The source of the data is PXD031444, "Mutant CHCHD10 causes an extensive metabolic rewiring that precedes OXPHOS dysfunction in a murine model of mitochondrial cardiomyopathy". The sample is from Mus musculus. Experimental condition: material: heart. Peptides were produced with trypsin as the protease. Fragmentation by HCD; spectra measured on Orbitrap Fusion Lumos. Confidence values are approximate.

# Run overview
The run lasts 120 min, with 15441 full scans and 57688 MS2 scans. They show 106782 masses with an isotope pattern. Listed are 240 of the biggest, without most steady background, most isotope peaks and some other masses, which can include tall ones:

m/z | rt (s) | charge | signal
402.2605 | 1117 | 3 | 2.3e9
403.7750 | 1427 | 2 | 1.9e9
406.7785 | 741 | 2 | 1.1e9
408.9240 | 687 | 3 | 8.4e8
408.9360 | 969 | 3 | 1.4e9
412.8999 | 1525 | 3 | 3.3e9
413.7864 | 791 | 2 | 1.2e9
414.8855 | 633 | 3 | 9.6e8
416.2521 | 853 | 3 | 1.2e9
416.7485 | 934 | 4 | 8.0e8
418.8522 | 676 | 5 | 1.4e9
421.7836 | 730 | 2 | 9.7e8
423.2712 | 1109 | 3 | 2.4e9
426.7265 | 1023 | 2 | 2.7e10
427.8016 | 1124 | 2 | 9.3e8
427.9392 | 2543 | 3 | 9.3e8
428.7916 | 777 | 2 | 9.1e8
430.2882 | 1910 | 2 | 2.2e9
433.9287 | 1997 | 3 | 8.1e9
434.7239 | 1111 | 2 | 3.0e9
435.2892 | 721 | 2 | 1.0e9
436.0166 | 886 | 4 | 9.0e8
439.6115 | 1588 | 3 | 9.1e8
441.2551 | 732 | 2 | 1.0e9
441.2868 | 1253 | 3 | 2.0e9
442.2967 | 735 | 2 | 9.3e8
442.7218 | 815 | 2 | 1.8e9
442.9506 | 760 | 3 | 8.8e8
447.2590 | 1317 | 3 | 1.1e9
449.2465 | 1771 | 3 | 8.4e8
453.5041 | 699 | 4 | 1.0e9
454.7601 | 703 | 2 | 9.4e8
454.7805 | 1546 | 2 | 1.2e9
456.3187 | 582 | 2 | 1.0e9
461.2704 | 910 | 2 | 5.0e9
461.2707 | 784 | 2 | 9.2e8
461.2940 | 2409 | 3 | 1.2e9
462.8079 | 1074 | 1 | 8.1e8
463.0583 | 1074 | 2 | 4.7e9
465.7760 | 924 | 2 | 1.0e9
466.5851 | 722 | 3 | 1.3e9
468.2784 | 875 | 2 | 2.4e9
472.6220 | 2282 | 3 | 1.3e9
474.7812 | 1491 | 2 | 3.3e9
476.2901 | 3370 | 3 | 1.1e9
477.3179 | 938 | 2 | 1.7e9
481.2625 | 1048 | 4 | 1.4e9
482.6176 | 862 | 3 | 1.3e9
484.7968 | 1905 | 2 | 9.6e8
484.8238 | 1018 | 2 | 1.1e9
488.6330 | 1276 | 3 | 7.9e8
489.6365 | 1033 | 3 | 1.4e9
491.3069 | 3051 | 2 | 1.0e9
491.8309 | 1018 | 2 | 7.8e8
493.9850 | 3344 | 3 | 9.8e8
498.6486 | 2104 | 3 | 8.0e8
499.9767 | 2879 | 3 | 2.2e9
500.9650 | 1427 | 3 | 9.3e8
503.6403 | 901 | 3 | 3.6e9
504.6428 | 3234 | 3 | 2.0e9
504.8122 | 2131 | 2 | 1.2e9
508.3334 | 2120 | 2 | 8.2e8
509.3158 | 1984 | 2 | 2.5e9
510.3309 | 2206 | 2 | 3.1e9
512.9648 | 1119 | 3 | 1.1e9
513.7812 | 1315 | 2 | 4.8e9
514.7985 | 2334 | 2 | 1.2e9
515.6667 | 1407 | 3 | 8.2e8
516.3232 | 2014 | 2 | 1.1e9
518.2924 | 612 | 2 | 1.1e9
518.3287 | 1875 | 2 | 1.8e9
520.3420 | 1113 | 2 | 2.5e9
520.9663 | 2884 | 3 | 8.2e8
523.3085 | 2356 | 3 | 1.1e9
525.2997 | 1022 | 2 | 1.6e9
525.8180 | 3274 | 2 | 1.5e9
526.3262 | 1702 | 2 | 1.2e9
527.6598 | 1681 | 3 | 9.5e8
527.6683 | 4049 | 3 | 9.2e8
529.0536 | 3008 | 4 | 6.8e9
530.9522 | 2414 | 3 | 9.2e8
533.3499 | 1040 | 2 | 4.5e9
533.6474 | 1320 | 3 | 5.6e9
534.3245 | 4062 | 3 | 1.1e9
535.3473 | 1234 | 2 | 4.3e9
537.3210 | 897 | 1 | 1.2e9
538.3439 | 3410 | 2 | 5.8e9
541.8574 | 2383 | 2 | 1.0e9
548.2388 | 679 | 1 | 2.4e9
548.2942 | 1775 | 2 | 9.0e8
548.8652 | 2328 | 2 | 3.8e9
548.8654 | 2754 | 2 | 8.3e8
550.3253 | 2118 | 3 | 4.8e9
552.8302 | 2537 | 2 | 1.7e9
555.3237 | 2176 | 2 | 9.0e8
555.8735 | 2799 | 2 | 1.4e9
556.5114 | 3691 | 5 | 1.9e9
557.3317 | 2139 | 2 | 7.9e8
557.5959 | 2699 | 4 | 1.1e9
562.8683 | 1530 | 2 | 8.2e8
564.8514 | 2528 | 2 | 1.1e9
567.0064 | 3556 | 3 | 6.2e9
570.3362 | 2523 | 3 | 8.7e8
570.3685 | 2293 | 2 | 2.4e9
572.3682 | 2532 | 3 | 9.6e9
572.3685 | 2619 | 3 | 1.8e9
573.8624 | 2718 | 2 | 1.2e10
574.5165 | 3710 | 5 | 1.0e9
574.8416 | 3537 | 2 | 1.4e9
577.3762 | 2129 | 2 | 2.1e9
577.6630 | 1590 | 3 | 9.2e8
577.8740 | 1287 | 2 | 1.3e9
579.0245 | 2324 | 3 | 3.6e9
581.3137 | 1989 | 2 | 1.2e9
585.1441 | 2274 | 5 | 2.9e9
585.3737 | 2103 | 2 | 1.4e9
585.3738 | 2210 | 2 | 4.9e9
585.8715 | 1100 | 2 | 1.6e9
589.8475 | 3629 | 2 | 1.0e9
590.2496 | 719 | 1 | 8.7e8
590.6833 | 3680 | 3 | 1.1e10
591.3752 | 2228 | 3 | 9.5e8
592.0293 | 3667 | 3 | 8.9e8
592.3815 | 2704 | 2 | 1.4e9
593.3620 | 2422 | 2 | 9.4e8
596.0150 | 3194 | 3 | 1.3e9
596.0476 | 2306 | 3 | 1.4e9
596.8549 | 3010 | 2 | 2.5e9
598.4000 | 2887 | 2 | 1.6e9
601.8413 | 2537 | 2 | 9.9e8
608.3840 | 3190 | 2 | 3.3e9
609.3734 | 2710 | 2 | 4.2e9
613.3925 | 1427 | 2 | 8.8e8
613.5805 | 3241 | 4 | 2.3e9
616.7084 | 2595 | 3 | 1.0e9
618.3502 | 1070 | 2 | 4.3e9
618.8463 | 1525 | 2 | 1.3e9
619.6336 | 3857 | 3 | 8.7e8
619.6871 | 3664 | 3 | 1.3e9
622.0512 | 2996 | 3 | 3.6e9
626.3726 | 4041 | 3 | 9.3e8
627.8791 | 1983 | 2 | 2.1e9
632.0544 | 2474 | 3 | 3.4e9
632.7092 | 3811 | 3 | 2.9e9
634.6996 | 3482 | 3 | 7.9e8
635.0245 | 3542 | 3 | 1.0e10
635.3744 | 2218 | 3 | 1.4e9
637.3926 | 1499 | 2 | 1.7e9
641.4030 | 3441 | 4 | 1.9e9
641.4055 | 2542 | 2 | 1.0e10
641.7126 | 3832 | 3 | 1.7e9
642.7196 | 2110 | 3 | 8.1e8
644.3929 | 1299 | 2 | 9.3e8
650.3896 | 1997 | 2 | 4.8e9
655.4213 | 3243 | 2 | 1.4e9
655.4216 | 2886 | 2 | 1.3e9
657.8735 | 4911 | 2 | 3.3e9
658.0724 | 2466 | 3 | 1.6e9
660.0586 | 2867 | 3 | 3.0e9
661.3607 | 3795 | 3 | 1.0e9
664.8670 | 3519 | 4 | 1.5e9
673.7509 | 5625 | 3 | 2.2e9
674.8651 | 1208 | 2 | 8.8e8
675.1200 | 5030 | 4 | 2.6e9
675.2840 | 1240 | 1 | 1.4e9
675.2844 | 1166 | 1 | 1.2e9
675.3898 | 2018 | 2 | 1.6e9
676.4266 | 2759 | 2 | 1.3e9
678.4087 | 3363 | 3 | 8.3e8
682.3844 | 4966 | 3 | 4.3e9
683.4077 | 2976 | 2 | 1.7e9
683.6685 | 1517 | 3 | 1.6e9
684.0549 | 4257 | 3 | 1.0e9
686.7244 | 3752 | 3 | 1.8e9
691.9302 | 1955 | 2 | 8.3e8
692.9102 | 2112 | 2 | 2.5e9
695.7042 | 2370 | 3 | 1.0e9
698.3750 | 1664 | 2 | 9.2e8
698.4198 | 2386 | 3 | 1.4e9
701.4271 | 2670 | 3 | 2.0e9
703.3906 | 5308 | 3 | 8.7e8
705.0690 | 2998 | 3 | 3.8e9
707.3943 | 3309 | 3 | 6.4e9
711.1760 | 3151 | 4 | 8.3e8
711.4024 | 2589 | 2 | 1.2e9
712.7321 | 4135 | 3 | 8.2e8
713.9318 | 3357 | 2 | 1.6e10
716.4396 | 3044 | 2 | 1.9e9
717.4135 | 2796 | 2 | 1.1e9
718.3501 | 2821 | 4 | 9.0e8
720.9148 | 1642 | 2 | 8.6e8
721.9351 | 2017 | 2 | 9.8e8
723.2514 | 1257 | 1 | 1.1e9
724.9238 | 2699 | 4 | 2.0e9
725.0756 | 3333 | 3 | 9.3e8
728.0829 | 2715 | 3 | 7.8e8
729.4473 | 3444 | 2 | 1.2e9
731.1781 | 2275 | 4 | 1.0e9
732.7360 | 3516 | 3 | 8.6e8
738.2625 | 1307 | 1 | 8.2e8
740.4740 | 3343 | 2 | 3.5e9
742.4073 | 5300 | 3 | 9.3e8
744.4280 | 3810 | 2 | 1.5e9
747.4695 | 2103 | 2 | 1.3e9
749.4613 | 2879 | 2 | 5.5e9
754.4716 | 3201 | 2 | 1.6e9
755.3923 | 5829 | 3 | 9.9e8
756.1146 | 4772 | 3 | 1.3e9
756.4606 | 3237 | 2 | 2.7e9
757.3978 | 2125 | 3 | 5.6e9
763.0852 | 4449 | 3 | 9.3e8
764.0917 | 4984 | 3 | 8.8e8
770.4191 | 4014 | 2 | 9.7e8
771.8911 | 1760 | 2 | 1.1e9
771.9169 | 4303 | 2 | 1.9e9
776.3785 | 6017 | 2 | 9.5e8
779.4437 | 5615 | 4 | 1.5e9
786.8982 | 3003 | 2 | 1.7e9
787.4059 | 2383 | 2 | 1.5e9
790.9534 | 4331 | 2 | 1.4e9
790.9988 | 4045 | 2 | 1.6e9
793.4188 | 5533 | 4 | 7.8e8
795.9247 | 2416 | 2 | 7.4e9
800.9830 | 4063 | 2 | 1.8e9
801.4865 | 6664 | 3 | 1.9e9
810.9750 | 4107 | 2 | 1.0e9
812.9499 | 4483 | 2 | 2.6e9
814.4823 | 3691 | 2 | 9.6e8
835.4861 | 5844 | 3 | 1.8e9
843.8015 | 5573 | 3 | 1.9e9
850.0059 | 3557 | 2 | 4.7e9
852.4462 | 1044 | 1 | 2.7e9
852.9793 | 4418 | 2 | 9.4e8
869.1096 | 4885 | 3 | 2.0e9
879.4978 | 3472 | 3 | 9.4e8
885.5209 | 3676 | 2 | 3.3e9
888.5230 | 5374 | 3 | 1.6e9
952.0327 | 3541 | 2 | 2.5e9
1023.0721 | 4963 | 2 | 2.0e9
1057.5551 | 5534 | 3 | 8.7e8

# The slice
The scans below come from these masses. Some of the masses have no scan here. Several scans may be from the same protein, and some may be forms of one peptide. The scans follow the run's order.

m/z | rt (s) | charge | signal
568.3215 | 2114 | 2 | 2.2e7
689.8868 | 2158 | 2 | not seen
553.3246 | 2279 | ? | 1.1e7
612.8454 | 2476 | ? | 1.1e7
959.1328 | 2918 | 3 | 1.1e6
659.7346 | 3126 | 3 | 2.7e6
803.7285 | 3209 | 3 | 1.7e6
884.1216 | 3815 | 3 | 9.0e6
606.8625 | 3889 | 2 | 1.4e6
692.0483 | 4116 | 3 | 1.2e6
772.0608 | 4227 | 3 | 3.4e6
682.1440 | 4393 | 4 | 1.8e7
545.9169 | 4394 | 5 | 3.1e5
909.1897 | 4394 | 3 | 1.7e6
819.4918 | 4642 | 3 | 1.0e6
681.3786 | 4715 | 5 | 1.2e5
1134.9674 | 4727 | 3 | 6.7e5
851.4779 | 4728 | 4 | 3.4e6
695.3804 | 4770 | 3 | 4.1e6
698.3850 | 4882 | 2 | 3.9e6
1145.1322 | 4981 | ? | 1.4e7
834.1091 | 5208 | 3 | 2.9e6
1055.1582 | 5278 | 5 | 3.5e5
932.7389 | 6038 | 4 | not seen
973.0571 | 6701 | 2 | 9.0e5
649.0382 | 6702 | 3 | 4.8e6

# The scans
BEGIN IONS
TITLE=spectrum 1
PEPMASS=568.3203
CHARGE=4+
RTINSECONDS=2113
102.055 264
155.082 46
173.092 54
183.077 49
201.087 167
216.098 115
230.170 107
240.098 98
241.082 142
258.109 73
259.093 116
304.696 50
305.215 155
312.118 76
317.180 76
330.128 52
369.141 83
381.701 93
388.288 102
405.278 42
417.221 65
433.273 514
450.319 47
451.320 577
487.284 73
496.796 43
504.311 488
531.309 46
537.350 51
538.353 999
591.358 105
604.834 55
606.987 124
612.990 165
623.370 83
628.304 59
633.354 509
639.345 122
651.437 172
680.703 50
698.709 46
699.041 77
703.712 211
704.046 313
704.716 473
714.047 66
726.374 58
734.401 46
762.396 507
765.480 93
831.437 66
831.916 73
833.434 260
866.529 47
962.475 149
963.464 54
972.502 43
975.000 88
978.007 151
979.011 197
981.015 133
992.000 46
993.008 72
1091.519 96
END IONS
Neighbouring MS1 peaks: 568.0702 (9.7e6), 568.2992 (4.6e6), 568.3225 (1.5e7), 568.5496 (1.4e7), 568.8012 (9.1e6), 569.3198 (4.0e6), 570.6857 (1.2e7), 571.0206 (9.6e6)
Fragment annotation: nothing assigned
ID: none found
A peptide near this m/z would explain some peaks: (+304.21)-QAEEAEEQANTNLSK(+304.21), 4+, precursor 568.30. Ions: y_1+ 451.320; b_2+ 504.311; y_2+ 538.353; b_3+ 633.354; y_3+ 651.437; b_4+ 762.396; y_4+ 765.480; b_5+ 833.434; y_5+ 866.529; b_6+ 962.475; b_7+ 1091.519

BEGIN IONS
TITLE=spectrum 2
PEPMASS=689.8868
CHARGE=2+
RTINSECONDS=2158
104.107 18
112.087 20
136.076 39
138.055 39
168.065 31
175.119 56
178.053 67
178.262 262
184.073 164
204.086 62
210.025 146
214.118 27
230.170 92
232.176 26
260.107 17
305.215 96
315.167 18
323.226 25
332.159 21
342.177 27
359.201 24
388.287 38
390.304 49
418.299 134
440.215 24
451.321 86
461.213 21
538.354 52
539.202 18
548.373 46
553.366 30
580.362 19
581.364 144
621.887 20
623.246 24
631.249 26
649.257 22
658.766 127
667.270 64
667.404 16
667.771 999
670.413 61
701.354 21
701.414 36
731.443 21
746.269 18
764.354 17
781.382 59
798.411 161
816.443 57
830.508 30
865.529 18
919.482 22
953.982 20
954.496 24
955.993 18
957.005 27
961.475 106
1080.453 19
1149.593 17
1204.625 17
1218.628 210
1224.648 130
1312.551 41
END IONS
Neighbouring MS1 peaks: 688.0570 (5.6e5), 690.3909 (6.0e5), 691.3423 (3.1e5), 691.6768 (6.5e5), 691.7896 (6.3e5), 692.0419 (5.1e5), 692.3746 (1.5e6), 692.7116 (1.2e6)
Fragment annotation: y_1+ 175.119; y_3+ 359.201; y_7+ 701.354; y_8+ 798.411; y_9+ 961.475; b_1+ 418.299; b_2+ 581.364; y_3-NH3+ 342.177; y_8-NH3+ 781.382; a_1+ 390.304; a_2+ 553.366; imm R-NH3 112.087; imm Y 136.076; cleaved tag 305.215
ID: (+304.21)-LYPPGTSPSR 98%
Source protein: non-specific serine/threonine protein kinase (Obscn, E9QQ96)

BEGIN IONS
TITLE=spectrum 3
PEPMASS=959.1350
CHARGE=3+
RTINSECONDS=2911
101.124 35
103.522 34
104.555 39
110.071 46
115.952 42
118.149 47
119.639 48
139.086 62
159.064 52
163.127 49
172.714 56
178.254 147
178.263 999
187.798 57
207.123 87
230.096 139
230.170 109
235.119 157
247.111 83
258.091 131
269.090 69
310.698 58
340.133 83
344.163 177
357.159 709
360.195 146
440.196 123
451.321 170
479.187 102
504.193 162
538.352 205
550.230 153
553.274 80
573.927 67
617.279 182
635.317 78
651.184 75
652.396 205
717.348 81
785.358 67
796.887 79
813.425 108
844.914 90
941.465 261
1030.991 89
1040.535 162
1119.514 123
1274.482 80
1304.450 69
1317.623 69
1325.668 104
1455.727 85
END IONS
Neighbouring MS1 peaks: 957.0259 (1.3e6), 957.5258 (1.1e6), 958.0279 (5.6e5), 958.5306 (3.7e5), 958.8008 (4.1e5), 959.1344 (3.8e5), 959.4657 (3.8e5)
Fragment annotation: nothing assigned
ID: none found

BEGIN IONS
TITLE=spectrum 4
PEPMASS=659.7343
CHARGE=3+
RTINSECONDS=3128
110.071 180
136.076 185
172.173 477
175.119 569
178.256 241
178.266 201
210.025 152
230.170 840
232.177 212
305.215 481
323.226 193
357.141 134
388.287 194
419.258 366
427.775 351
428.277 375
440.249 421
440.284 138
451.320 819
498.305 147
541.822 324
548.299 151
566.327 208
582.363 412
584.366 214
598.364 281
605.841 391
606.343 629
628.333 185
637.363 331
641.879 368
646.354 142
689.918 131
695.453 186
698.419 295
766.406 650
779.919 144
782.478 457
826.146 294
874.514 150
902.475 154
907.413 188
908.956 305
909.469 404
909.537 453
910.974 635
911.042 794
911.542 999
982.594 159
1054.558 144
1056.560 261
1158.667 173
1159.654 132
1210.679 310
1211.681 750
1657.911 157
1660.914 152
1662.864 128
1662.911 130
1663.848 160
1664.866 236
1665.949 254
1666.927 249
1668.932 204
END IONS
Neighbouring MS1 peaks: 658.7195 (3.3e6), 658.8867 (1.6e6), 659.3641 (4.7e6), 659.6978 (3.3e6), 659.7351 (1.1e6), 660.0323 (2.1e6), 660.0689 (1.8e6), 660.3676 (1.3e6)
Fragment annotation: y_1+ 451.320; y_2+ 582.363; y_4+ 782.478; y_6+ 982.594; b_3++ 498.305; b_4++ 541.822; b_5++ 598.364; b_6++ 641.879; b_7++ 698.419; cleaved tag 305.215
ID: (+304.21)-K(+304.21)EESISLMK(+304.21) 99%
Source protein: Structural maintenance of chromosomes protein 3 (Smc3, Q9CW03)

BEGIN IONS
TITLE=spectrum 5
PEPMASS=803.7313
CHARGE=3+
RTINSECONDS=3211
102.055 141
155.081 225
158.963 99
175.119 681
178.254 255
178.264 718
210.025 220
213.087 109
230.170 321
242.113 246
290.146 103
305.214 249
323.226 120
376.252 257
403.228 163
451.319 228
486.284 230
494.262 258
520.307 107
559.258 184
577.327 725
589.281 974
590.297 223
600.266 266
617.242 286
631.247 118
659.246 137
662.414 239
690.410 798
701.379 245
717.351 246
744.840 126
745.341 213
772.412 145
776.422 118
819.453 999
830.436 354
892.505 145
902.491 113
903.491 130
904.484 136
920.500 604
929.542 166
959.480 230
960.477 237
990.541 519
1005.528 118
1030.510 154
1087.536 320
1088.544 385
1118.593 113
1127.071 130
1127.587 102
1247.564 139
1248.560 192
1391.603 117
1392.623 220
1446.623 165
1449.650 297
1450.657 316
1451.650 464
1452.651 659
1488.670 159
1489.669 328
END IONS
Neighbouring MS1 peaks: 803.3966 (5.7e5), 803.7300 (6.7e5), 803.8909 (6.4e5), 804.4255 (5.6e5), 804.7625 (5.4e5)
Fragment annotation: nothing assigned
ID: unknown

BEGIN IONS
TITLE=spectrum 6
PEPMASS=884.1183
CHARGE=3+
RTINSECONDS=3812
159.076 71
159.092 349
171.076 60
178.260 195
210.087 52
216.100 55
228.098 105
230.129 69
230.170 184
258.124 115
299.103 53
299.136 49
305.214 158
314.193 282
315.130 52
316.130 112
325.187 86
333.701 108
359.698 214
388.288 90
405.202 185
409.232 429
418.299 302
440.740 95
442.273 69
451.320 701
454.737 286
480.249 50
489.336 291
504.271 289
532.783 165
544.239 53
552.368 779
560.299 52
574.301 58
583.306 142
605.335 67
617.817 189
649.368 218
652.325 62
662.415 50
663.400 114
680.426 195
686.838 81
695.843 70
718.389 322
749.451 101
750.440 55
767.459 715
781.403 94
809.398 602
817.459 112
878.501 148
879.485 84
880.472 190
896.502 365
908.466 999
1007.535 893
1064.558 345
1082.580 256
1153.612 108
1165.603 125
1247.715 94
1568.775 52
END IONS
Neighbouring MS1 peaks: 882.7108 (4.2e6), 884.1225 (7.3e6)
Fragment annotation: y_1+ 451.320; y_2+ 552.368; y_3+ 680.426; y_4+ 767.459; y_5+ 896.502; y_6+ 1082.580; y_7+ 1153.612; b_1+ 418.299; b_2+ 489.336; b_3+ 649.368; b_4+ 809.398; b_5+ 908.466; b_6+ 1007.535; b_7+ 1064.558; b_8+ 1165.603; b_13+ 1568.775; y_3-H2O+ 662.415; y_3-NH3+ 663.400; y_4-H2O+ 749.451; a_4+ 781.403; a_5+ 880.472; GT internal 159.076; SQ internal 216.100; AW-CO internal 230.129; AW internal 258.124; WE internal 316.130; imm W 159.092; cleaved tag 305.214
ID: (+304.21)-LAC(+57.02)C(+57.02)VVGTSSSAAWESQTK(+304.21) 99%
Source protein: Extracellular superoxide dismutase [Cu-Zn] (Sod3, O09164)

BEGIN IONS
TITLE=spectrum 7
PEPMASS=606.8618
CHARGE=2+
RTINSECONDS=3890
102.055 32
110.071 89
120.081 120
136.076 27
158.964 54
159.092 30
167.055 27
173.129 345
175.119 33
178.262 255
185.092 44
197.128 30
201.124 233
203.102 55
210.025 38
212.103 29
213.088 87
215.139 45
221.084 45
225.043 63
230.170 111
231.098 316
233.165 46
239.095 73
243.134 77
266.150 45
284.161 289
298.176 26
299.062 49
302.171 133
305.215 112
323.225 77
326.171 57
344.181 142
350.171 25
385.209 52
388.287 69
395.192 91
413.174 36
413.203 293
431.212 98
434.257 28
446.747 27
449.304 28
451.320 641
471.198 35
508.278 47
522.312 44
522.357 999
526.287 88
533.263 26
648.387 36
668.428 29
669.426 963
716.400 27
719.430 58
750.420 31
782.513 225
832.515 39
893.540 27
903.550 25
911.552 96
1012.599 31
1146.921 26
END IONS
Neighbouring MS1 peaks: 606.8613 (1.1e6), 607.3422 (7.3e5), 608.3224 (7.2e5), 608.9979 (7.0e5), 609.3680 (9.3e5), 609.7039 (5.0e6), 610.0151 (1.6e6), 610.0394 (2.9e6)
Fragment annotation: y_1+ 451.320; y_2+ 522.357; y_3+ 669.426; y_4+ 782.513; y_5+ 911.552; y_6+ 1012.599; b_2+ 201.124; b_3+ 302.171; b_4+ 431.212; y_5-H2O+ 893.540; b_3-H2O+ 284.161; b_4-H2O+ 413.203; b_5-H2O+ 526.287; a_2+ 173.129; LT-H2O internal 197.128; TE-CO internal 203.102; TE-H2O internal 213.088; LT internal 215.139; TE internal 231.098; EL internal 243.134; LTE-H2O internal 326.171; LTE internal 344.181; imm E 102.055; imm F 120.081; cleaved tag 305.215
ID: SLTELFAK(+304.21) 99%
Source protein: CCA tRNA nucleotidyltransferase 1, mitochondrial (Trnt1, Q8K1J6)

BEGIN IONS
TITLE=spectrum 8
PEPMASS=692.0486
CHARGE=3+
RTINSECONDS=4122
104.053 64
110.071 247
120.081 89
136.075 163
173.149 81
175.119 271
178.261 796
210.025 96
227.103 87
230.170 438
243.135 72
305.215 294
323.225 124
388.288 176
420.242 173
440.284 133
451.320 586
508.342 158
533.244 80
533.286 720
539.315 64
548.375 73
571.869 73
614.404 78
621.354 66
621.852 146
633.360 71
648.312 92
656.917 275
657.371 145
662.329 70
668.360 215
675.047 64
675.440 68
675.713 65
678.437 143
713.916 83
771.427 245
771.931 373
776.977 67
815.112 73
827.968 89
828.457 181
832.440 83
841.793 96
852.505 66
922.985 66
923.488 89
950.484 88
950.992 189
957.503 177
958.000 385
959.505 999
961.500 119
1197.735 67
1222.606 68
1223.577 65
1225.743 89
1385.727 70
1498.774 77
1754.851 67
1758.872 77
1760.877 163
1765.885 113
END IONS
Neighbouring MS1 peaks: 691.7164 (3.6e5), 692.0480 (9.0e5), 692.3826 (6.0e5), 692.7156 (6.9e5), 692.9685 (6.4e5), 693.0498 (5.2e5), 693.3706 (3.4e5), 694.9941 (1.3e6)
Fragment annotation: y_1+ 175.119; y_4+ 533.286; y_5+ 648.312; y_7+ 832.440; b_1+ 420.242; b_5++ 621.852; b_6++ 657.371; b_7++ 713.916; b_8++ 771.427; b_9++ 827.968; imm M 104.053; imm F 120.081; cleaved tag 305.215; b_8++ M+1 771.931
ID: (+304.21)-DK(+304.21)FNEALDIMNR 99%
Source protein: Tuftelin-interacting protein 11 (Tfip11, Q9ERA6)

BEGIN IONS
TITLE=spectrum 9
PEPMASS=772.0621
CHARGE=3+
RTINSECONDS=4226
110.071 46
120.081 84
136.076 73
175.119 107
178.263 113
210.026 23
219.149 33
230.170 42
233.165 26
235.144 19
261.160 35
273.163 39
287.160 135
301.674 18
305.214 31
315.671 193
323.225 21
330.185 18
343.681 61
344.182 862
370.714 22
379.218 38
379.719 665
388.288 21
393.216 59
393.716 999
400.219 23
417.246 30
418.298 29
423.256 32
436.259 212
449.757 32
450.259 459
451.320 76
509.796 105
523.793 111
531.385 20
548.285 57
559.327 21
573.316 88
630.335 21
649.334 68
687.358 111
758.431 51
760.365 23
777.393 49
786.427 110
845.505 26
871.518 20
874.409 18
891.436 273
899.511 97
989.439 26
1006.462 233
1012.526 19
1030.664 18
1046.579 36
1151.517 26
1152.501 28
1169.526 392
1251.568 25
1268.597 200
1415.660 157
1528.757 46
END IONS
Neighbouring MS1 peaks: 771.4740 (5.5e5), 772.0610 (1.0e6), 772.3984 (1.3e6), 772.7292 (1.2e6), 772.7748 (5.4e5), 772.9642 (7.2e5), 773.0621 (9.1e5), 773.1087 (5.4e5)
Fragment annotation: y_1+ 175.119; y_3+ 417.246; y_4+ 548.285; y_5+ 649.334; y_6+ 777.393; y_7+ 891.436; y_8+ 1006.462; y_9+ 1169.526; y_10+ 1268.597; y_11+ 1415.660; y_12+ 1528.757; b_1+ 436.259; b_2+ 573.316; b_2++ 287.160; b_3+ 630.335; b_3++ 315.671; b_4+ 687.358; b_4++ 344.182; b_5+ 786.427; b_5++ 393.716; b_6+ 899.511; b_6++ 450.259; b_7+ 1046.579; b_7++ 523.793; y_3-NH3+ 400.219; y_6-NH3+ 760.365; y_7-NH3+ 874.409; y_8-NH3+ 989.439; y_9-H2O+ 1151.517; y_9-NH3+ 1152.501; y_10-NH3+ 1251.568; a_5+ 758.431; a_6+ 871.518; LF-CO internal 233.165; LF internal 261.160; imm H 110.071; imm F 120.081; imm Y 136.076; cleaved tag 305.214
ID: (+304.21)-MHGGVLFVYDNQTMLER 99%
Source protein: AMP deaminase 3 (Ampd3, O08739)

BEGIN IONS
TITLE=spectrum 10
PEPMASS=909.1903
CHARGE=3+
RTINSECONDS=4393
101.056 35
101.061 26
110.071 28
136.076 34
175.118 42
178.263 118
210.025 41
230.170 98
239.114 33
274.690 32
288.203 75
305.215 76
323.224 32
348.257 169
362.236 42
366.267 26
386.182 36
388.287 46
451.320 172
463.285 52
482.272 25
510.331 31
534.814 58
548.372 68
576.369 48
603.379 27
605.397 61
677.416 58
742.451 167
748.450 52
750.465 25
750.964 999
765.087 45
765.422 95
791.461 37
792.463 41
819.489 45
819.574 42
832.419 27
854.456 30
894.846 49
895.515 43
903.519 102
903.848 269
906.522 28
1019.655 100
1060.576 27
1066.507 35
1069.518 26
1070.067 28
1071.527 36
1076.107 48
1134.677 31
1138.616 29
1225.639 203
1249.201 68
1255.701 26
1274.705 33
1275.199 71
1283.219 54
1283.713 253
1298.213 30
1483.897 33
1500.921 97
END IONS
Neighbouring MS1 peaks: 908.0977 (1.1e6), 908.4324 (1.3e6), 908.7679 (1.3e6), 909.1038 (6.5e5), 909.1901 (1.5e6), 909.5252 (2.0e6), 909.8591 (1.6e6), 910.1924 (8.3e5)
Fragment annotation: y_1+ 451.320; y_4+ 819.574; y_6+ 1019.655; y_6++ 510.331; y_7+ 1134.677; y_10+ 1500.921; y_10++ 750.964; b_1+ 362.236; b_2+ 463.285; b_3+ 576.369; b_4+ 677.416; b_5+ 748.450; b_6+ 819.489; b_7+ 906.522; b_10+ 1225.639; y_10-NH3+ 1483.897; y_10-NH3++ 742.451; a_3+ 548.372; prec-NH3+++ 903.519; DPLR internal 482.272; cleaved tag 305.215; prec-NH3+++ M+1 903.848
ID: (+304.21)-GTITAASGFDPLRDAEVLRK(+304.21) 99%
Source protein: Annexin A11 (Anxa11, P97384)

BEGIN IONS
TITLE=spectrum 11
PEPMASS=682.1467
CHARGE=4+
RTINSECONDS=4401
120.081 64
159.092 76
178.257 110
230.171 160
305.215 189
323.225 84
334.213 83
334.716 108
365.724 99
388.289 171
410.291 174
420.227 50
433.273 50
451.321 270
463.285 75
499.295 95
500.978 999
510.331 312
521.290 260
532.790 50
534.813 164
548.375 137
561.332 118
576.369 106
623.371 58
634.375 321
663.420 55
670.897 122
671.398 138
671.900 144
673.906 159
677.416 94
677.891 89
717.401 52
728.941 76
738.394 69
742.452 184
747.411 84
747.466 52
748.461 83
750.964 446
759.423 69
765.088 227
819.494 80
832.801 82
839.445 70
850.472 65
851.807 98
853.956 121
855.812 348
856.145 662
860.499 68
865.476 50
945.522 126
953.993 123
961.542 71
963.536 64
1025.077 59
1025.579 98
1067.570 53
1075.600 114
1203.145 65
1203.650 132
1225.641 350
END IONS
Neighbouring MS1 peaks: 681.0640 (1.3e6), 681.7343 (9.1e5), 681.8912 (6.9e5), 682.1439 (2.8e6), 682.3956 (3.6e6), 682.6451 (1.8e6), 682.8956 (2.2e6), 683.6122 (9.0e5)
Same neutral mass as scan 10, at another charge and at about the same time. Recurring here: scan 10's b_3+, b_4+, b_5+, b_6+, b_10+, y_1+, y_6++ and y_10++.
Fragment annotation: y_1+ 451.321; y_4++ 410.291; y_6++ 510.331; y_10++ 750.964; y_10+++ 500.978; y_16++ 1025.077; y_17++ 1075.600; y_17+++ 717.401; b_2+ 463.285; b_3+ 576.369; b_4+ 677.416; b_5+ 748.461; b_6+ 819.494; b_8+ 963.536; b_10+ 1225.641; b_14++ 853.956; b_16++ 953.993; y_10-NH3++ 742.452; a_3+ 548.375; prec-NH3++++ 677.891; imm F 120.081; cleaved tag 305.215; y_16++ M+1 1025.579
ID: (+304.21)-GTITAASGFDPLRDAEVLRK(+304.21) 99%
Source protein: Annexin A11 (Anxa11, P97384)

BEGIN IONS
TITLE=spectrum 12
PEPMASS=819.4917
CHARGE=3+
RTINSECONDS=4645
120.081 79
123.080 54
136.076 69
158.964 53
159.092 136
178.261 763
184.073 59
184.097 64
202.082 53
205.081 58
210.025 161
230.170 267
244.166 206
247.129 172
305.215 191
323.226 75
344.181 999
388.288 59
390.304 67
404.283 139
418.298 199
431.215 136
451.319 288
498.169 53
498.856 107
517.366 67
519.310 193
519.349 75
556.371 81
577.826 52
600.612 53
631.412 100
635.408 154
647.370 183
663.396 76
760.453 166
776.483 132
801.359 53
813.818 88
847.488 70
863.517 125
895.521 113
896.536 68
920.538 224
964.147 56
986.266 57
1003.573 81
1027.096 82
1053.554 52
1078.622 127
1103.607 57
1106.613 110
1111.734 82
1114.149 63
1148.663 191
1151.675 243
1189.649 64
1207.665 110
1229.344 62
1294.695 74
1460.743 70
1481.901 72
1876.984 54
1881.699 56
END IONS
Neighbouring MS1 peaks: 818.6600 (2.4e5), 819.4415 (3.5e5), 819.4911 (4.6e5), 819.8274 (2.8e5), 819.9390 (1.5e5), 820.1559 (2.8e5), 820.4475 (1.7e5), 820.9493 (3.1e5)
Fragment annotation: y_1+ 451.319; y_3++ 498.856; y_4+ 1111.734; y_4++ 556.371; y_12++ 1027.096; b_1+ 404.283; b_2+ 519.310; b_3+ 647.370; b_4+ 760.453; b_5+ 847.488; b_7+ 1103.607; b_10+ 1460.743; b_12++ 1003.573; y_10-H2O++ 896.536; prec-NH3+++ 813.818; cleaved tag 305.215
ID: (+304.21)-VDQLSQQLEDLK(+304.21)K(+304.21) 99%
Source protein: Apoptosis-stimulating of p53 protein 1 (Ppp1r13b, Q62415)

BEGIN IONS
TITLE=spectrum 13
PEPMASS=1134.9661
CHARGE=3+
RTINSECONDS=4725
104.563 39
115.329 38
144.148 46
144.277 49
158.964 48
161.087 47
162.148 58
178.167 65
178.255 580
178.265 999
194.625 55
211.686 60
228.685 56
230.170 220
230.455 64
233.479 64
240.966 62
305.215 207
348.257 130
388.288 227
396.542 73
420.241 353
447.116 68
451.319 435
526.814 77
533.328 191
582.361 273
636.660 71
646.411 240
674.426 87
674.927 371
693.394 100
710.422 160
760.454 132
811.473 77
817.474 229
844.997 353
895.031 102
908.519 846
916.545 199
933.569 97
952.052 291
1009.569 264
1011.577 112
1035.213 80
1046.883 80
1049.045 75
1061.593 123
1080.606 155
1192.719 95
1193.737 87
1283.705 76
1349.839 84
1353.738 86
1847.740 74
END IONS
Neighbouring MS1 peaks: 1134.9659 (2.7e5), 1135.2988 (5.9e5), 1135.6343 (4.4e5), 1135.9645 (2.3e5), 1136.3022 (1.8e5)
Fragment annotation: y_1+ 451.319; y_2+ 582.361; y_3+ 710.422; y_4+ 811.473; y_5+ 908.519; y_6+ 1009.569; y_7+ 1080.606; y_10+ 1353.738; b_1+ 420.241; b_2+ 533.328; b_3+ 646.411; b_4+ 760.454; b_5+ 817.474; b_6+ 916.545; b_7++ 674.927; b_10++ 844.997; b_12++ 952.052; y_3-NH3+ 693.394; cleaved tag 305.215
ID: (+304.21)-DLLNGVK(+304.21)PQDVDFATTATPTQMK(+304.21) 99%
Source protein: CCA tRNA nucleotidyltransferase 1, mitochondrial (Trnt1, Q8K1J6)

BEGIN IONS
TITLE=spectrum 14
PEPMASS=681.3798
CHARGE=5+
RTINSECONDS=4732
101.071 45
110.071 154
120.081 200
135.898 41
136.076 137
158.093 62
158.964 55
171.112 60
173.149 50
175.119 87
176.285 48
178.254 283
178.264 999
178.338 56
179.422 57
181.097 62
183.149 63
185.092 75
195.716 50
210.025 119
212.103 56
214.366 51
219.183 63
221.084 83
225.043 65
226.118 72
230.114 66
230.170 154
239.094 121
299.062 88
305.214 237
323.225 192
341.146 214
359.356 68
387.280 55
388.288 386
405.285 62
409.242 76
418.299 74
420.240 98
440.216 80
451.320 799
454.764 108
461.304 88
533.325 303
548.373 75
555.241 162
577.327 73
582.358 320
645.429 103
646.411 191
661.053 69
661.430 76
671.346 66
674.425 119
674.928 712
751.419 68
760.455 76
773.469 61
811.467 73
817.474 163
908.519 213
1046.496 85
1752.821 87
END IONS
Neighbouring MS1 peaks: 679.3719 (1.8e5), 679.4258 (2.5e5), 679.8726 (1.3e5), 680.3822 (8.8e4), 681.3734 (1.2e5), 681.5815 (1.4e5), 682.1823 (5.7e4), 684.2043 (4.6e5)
Same neutral mass as scan 13, at another charge and at about the same time. Recurring here: that scan's b_3+, b_4+, b_5+, b_7++, y_1+, y_2+, y_4+ and y_5+.
Fragment annotation: y_1+ 451.320; y_2+ 582.358; y_4+ 811.467; y_5+ 908.519; y_5++ 454.764; b_1+ 420.240; b_2+ 533.325; b_3+ 646.411; b_4+ 760.455; b_5+ 817.474; b_7++ 674.928; PQD internal 341.146; PQDV internal 440.216; PQDVD internal 555.241; imm Q 101.071; imm F 120.081; cleaved tag 305.214
ID: (+304.21)-DLLNGVK(+304.21)PQDVDFATTATPTQMK(+304.21) 90%
Source protein: CCA tRNA nucleotidyltransferase 1, mitochondrial (Trnt1, Q8K1J6)

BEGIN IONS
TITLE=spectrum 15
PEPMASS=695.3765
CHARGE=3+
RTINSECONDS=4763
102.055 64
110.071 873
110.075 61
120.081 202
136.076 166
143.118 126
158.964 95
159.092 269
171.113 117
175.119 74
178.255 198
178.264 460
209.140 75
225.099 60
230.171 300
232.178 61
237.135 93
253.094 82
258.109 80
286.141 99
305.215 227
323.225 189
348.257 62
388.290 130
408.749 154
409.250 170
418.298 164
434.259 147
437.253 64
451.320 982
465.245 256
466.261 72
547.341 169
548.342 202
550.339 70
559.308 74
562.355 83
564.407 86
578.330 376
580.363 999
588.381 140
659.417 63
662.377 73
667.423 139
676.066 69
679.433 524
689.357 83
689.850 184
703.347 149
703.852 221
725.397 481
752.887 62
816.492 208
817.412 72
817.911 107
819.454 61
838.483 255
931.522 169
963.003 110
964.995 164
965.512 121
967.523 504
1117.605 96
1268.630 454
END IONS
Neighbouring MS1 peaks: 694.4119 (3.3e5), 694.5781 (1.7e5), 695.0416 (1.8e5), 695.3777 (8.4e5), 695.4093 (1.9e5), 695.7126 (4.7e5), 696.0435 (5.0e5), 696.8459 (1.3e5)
Fragment annotation: y_1+ 451.320; y_2+ 580.363; y_3+ 679.433; y_4+ 816.492; y_4++ 408.749; y_5+ 931.522; y_5++ 466.261; y_6+ 1117.605; y_6++ 559.308; b_1+ 465.245; b_2+ 578.330; b_3+ 725.397; b_4+ 838.483; b_5+ 967.523; b_7+ 1268.630; b_8++ 703.347; b_9++ 752.887; b_10++ 817.412; y_2-H2O+ 562.355; a_1+ 437.253; a_2+ 550.339; HV-CO internal 209.140; DH-CO internal 225.099; HV internal 237.135; DH internal 253.094; imm E 102.055; imm H 110.071; imm F 120.081; imm W 159.092; cleaved tag 305.215; b_8++ M+1 703.852; b_10++ M+1 817.911
ID: (+304.21)-C(+57.02)IFLEWDHVEK(+304.21) 99%
Source protein: Leucine-rich glioma-inactivated protein 1 (Lgi1, Q9JIA1)

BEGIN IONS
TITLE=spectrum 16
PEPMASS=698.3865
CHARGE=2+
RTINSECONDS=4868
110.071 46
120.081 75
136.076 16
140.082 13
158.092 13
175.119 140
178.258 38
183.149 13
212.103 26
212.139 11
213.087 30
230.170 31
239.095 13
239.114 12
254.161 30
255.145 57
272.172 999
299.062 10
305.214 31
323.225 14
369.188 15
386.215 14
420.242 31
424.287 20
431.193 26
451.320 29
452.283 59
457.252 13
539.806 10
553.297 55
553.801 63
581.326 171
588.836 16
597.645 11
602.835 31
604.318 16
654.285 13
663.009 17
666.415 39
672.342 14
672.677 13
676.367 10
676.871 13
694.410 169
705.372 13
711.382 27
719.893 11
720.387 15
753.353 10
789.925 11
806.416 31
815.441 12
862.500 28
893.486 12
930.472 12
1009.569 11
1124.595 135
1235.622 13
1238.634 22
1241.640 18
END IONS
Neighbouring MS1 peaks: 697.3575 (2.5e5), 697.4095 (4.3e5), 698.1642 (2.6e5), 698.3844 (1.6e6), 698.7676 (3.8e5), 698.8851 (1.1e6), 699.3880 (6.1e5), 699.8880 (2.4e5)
Fragment annotation: y_1+ 175.119; y_2+ 272.172; y_7+ 815.441; b_1+ 452.283; b_2+ 581.326; b_3+ 694.410; b_5+ 862.500; b_6+ 1009.569; b_7+ 1124.595; y_1-NH3+ 158.092; y_2-H2O+ 254.161; y_2-NH3+ 255.145; y_3-H2O+ 369.188; a_1+ 424.287; a_3+ 666.415; DP internal 213.087; PAFD internal 431.193; imm F 120.081; cleaved tag 305.214
ID: (+304.21)-FELPAFDPR 99%
Source protein: Bifunctional polynucleotide phosphatase/kinase (Pnkp, Q9JLV6)

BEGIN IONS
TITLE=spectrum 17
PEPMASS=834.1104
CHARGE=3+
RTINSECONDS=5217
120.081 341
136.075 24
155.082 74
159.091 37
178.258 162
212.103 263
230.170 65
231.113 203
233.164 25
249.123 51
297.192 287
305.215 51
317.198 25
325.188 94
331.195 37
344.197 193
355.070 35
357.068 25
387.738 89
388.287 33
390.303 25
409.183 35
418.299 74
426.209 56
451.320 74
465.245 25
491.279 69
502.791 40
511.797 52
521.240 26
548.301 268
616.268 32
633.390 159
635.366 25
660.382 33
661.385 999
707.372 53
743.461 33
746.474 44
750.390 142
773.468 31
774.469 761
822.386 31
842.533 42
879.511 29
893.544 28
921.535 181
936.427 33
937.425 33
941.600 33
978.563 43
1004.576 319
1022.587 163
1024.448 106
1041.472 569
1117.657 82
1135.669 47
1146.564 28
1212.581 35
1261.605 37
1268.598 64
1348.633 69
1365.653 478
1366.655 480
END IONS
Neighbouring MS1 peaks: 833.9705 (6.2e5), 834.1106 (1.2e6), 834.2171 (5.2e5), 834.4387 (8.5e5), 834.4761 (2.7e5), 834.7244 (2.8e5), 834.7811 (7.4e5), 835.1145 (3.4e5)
Fragment annotation: y_6+ 616.268; y_10+ 1041.472; y_10++ 521.240; y_13+ 1268.598; y_14+ 1365.653; b_2+ 491.279; b_3+ 548.301; b_4+ 661.385; b_5+ 774.469; b_6+ 921.535; b_7+ 1022.587; b_8+ 1135.669; y_10-NH3+ 1024.448; y_14-NH3+ 1348.633; b_7-H2O+ 1004.576; b_8-H2O+ 1117.657; a_4+ 633.390; a_5+ 746.474; a_6+ 893.544; PG internal 155.082; PN internal 212.103; FT-H2O internal 231.113; FT internal 249.123; LPGG internal 325.188; PGRD internal 426.209; imm F 120.081; cleaved tag 305.215; y_14+ M+1 1366.655
ID: (+304.21)-GEGILFTLPGGIPGRDPNANNS 90%
Source protein: non-specific serine/threonine protein kinase (Obscn, E9QQ96)

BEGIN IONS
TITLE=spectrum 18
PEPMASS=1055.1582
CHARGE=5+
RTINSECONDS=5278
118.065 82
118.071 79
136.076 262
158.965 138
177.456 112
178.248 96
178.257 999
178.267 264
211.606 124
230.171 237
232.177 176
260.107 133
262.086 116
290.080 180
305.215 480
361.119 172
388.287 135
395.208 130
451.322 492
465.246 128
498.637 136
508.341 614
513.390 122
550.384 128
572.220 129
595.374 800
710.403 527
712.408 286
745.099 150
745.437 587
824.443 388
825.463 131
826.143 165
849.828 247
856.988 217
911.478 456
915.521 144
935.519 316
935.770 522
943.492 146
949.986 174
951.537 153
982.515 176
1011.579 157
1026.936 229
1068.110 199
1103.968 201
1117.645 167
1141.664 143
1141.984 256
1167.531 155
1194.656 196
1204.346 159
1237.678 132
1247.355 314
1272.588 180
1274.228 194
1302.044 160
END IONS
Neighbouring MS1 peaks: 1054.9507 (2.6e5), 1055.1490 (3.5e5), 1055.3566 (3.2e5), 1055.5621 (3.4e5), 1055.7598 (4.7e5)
Fragment annotation: nothing assigned
ID: no peptide assigned

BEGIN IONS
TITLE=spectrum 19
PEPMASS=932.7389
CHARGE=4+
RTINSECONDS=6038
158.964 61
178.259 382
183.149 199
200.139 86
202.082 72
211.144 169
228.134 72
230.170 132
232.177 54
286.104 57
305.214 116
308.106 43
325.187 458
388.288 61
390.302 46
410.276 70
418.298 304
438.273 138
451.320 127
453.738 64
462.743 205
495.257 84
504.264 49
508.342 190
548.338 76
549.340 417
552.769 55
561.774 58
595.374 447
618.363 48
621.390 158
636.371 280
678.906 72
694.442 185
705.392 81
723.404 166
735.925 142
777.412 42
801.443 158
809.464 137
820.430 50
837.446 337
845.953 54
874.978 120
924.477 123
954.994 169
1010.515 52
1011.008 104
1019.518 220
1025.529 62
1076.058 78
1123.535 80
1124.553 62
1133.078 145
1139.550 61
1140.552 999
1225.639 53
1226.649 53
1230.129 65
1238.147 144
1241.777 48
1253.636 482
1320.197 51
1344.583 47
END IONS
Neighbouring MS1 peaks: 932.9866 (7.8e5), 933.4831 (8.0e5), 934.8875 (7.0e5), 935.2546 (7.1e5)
Fragment annotation: y_1+ 451.320; y_2+ 508.342; y_3+ 595.374; y_4+ 694.442; y_5+ 809.464; y_6+ 1241.777; y_6++ 621.390; y_7++ 678.906; y_8++ 735.925; y_9++ 801.443; y_10++ 874.978; y_11++ 954.994; y_12++ 1019.518; y_13++ 1076.058; y_14++ 1133.078; y_16++ 1238.147; b_1+ 418.298; b_2+ 549.340; b_3+ 636.371; b_4+ 723.404; b_5+ 837.446; b_6+ 924.477; b_7+ 1025.529; b_8+ 1140.552; b_9+ 1253.636; y_12-H2O++ 1010.515; y_12-NH3++ 1011.008; b_3-H2O+ 618.363; b_4-H2O+ 705.392; b_8-NH3+ 1123.535; a_1+ 390.302; a_9+ 1225.639; LP-CO internal 183.149; LN-CO internal 200.139; SN internal 202.082; LP internal 211.144; LN internal 228.134; C(+57.02)F internal 308.106; PLN internal 325.187; LPLN internal 438.273; DK(+304.21) internal 548.338; NDK(+304.21)D internal 777.412; cleaved tag 305.214; a_9+ M+1 1226.649
ID: (+304.21)-LMSSNSTDLPLNIEC(+57.02)FMNDK(+304.21)DVSGK(+304.21) 99%
Source protein: Heat shock protein 105 kDa (Hsph1, Q61699)

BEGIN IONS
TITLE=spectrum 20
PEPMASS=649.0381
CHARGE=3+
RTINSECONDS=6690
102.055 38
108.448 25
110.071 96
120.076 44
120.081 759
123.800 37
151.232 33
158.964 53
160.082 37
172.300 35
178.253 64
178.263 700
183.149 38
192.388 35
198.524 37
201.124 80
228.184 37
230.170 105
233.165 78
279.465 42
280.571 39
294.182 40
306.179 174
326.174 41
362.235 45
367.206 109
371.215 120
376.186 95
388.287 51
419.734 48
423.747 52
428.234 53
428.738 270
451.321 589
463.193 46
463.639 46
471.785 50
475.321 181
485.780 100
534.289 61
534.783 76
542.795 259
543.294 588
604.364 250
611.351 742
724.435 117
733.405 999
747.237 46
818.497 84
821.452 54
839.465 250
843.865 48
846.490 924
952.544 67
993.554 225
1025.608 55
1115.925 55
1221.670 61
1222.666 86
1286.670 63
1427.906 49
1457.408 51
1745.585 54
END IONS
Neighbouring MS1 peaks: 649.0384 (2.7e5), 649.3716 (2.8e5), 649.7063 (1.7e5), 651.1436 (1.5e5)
Fragment annotation: y_1+ 451.321; y_2+ 611.351; y_2++ 306.179; y_3+ 724.435; y_4+ 839.465; y_5+ 952.544; b_1+ 362.235; b_2+ 475.321; b_3+ 604.364; b_4+ 733.405; b_5+ 846.490; b_6+ 993.554; b_8+ 1221.670; y_4-H2O+ 821.452; a_5+ 818.497; FLD internal 376.186; imm E 102.055; imm F 120.081; b_8+ M+1 1222.666
ID: (+304.21)-GIEELFLDLC(+57.02)K(+304.21) 99%
Source protein: Ras-related protein Rab-21 (Rab21, P35282)

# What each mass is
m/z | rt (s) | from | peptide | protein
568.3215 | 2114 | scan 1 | not assigned | -
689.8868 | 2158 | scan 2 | (+304.21)-LYPPGTSPSR | Obscn
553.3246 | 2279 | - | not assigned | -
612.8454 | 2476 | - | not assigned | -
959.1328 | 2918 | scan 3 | not assigned | -
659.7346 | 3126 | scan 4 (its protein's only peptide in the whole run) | (+304.21)-K(+304.21)EESISLMK(+304.21) | Smc3 (rests on one peptide)
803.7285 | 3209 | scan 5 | not assigned | -
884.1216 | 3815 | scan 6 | (+304.21)-LAC(+57.02)C(+57.02)VVGTSSSAAWESQTK(+304.21) | Sod3
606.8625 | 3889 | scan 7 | SLTELFAK(+304.21) | Trnt1
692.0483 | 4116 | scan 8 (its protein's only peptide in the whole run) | (+304.21)-DK(+304.21)FNEALDIMNR | Tfip11 (rests on one peptide)
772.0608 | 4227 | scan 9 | (+304.21)-MHGGVLFVYDNQTMLER | Ampd3
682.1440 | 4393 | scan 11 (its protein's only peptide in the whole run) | (+304.21)-GTITAASGFDPLRDAEVLRK(+304.21) | Anxa11 (rests on one peptide)
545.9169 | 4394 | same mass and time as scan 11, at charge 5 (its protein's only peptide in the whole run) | (+304.21)-GTITAASGFDPLRDAEVLRK(+304.21) | Anxa11 (rests on one peptide)
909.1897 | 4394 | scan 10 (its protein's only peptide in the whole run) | (+304.21)-GTITAASGFDPLRDAEVLRK(+304.21) | Anxa11 (rests on one peptide)
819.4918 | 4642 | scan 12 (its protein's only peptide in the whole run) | (+304.21)-VDQLSQQLEDLK(+304.21)K(+304.21) | Ppp1r13b (rests on one peptide)
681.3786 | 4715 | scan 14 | (+304.21)-DLLNGVK(+304.21)PQDVDFATTATPTQMK(+304.21) | Trnt1
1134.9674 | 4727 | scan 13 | (+304.21)-DLLNGVK(+304.21)PQDVDFATTATPTQMK(+304.21) | Trnt1
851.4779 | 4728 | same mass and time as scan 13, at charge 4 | (+304.21)-DLLNGVK(+304.21)PQDVDFATTATPTQMK(+304.21) | Trnt1
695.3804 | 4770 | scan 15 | (+304.21)-C(+57.02)IFLEWDHVEK(+304.21) | Lgi1
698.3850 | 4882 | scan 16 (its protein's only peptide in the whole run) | (+304.21)-FELPAFDPR | Pnkp (rests on one peptide)
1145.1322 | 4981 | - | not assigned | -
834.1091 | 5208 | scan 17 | (+304.21)-GEGILFTLPGGIPGRDPNANNS | Obscn
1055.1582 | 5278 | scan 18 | not assigned | -
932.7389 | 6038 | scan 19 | (+304.21)-LMSSNSTDLPLNIEC(+57.02)FMNDK(+304.21)DVSGK(+304.21) | Hsph1
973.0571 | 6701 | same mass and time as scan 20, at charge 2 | (+304.21)-GIEELFLDLC(+57.02)K(+304.21) | Rab21
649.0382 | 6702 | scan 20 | (+304.21)-GIEELFLDLC(+57.02)K(+304.21) | Rab21

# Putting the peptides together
- Scans 2 and 17: 2 peptides of non-specific serine/threonine protein kinase (Obscn, E9QQ96). These scans cover residues 7161-7170 and 7232-7253 of its 7496 residues.
- Scans 7, 13 and 14: 2 peptides of CCA tRNA nucleotidyltransferase 1, mitochondrial (Trnt1, Q8K1J6). These scans cover residues 47-54 and 68-90 of its 434 residues.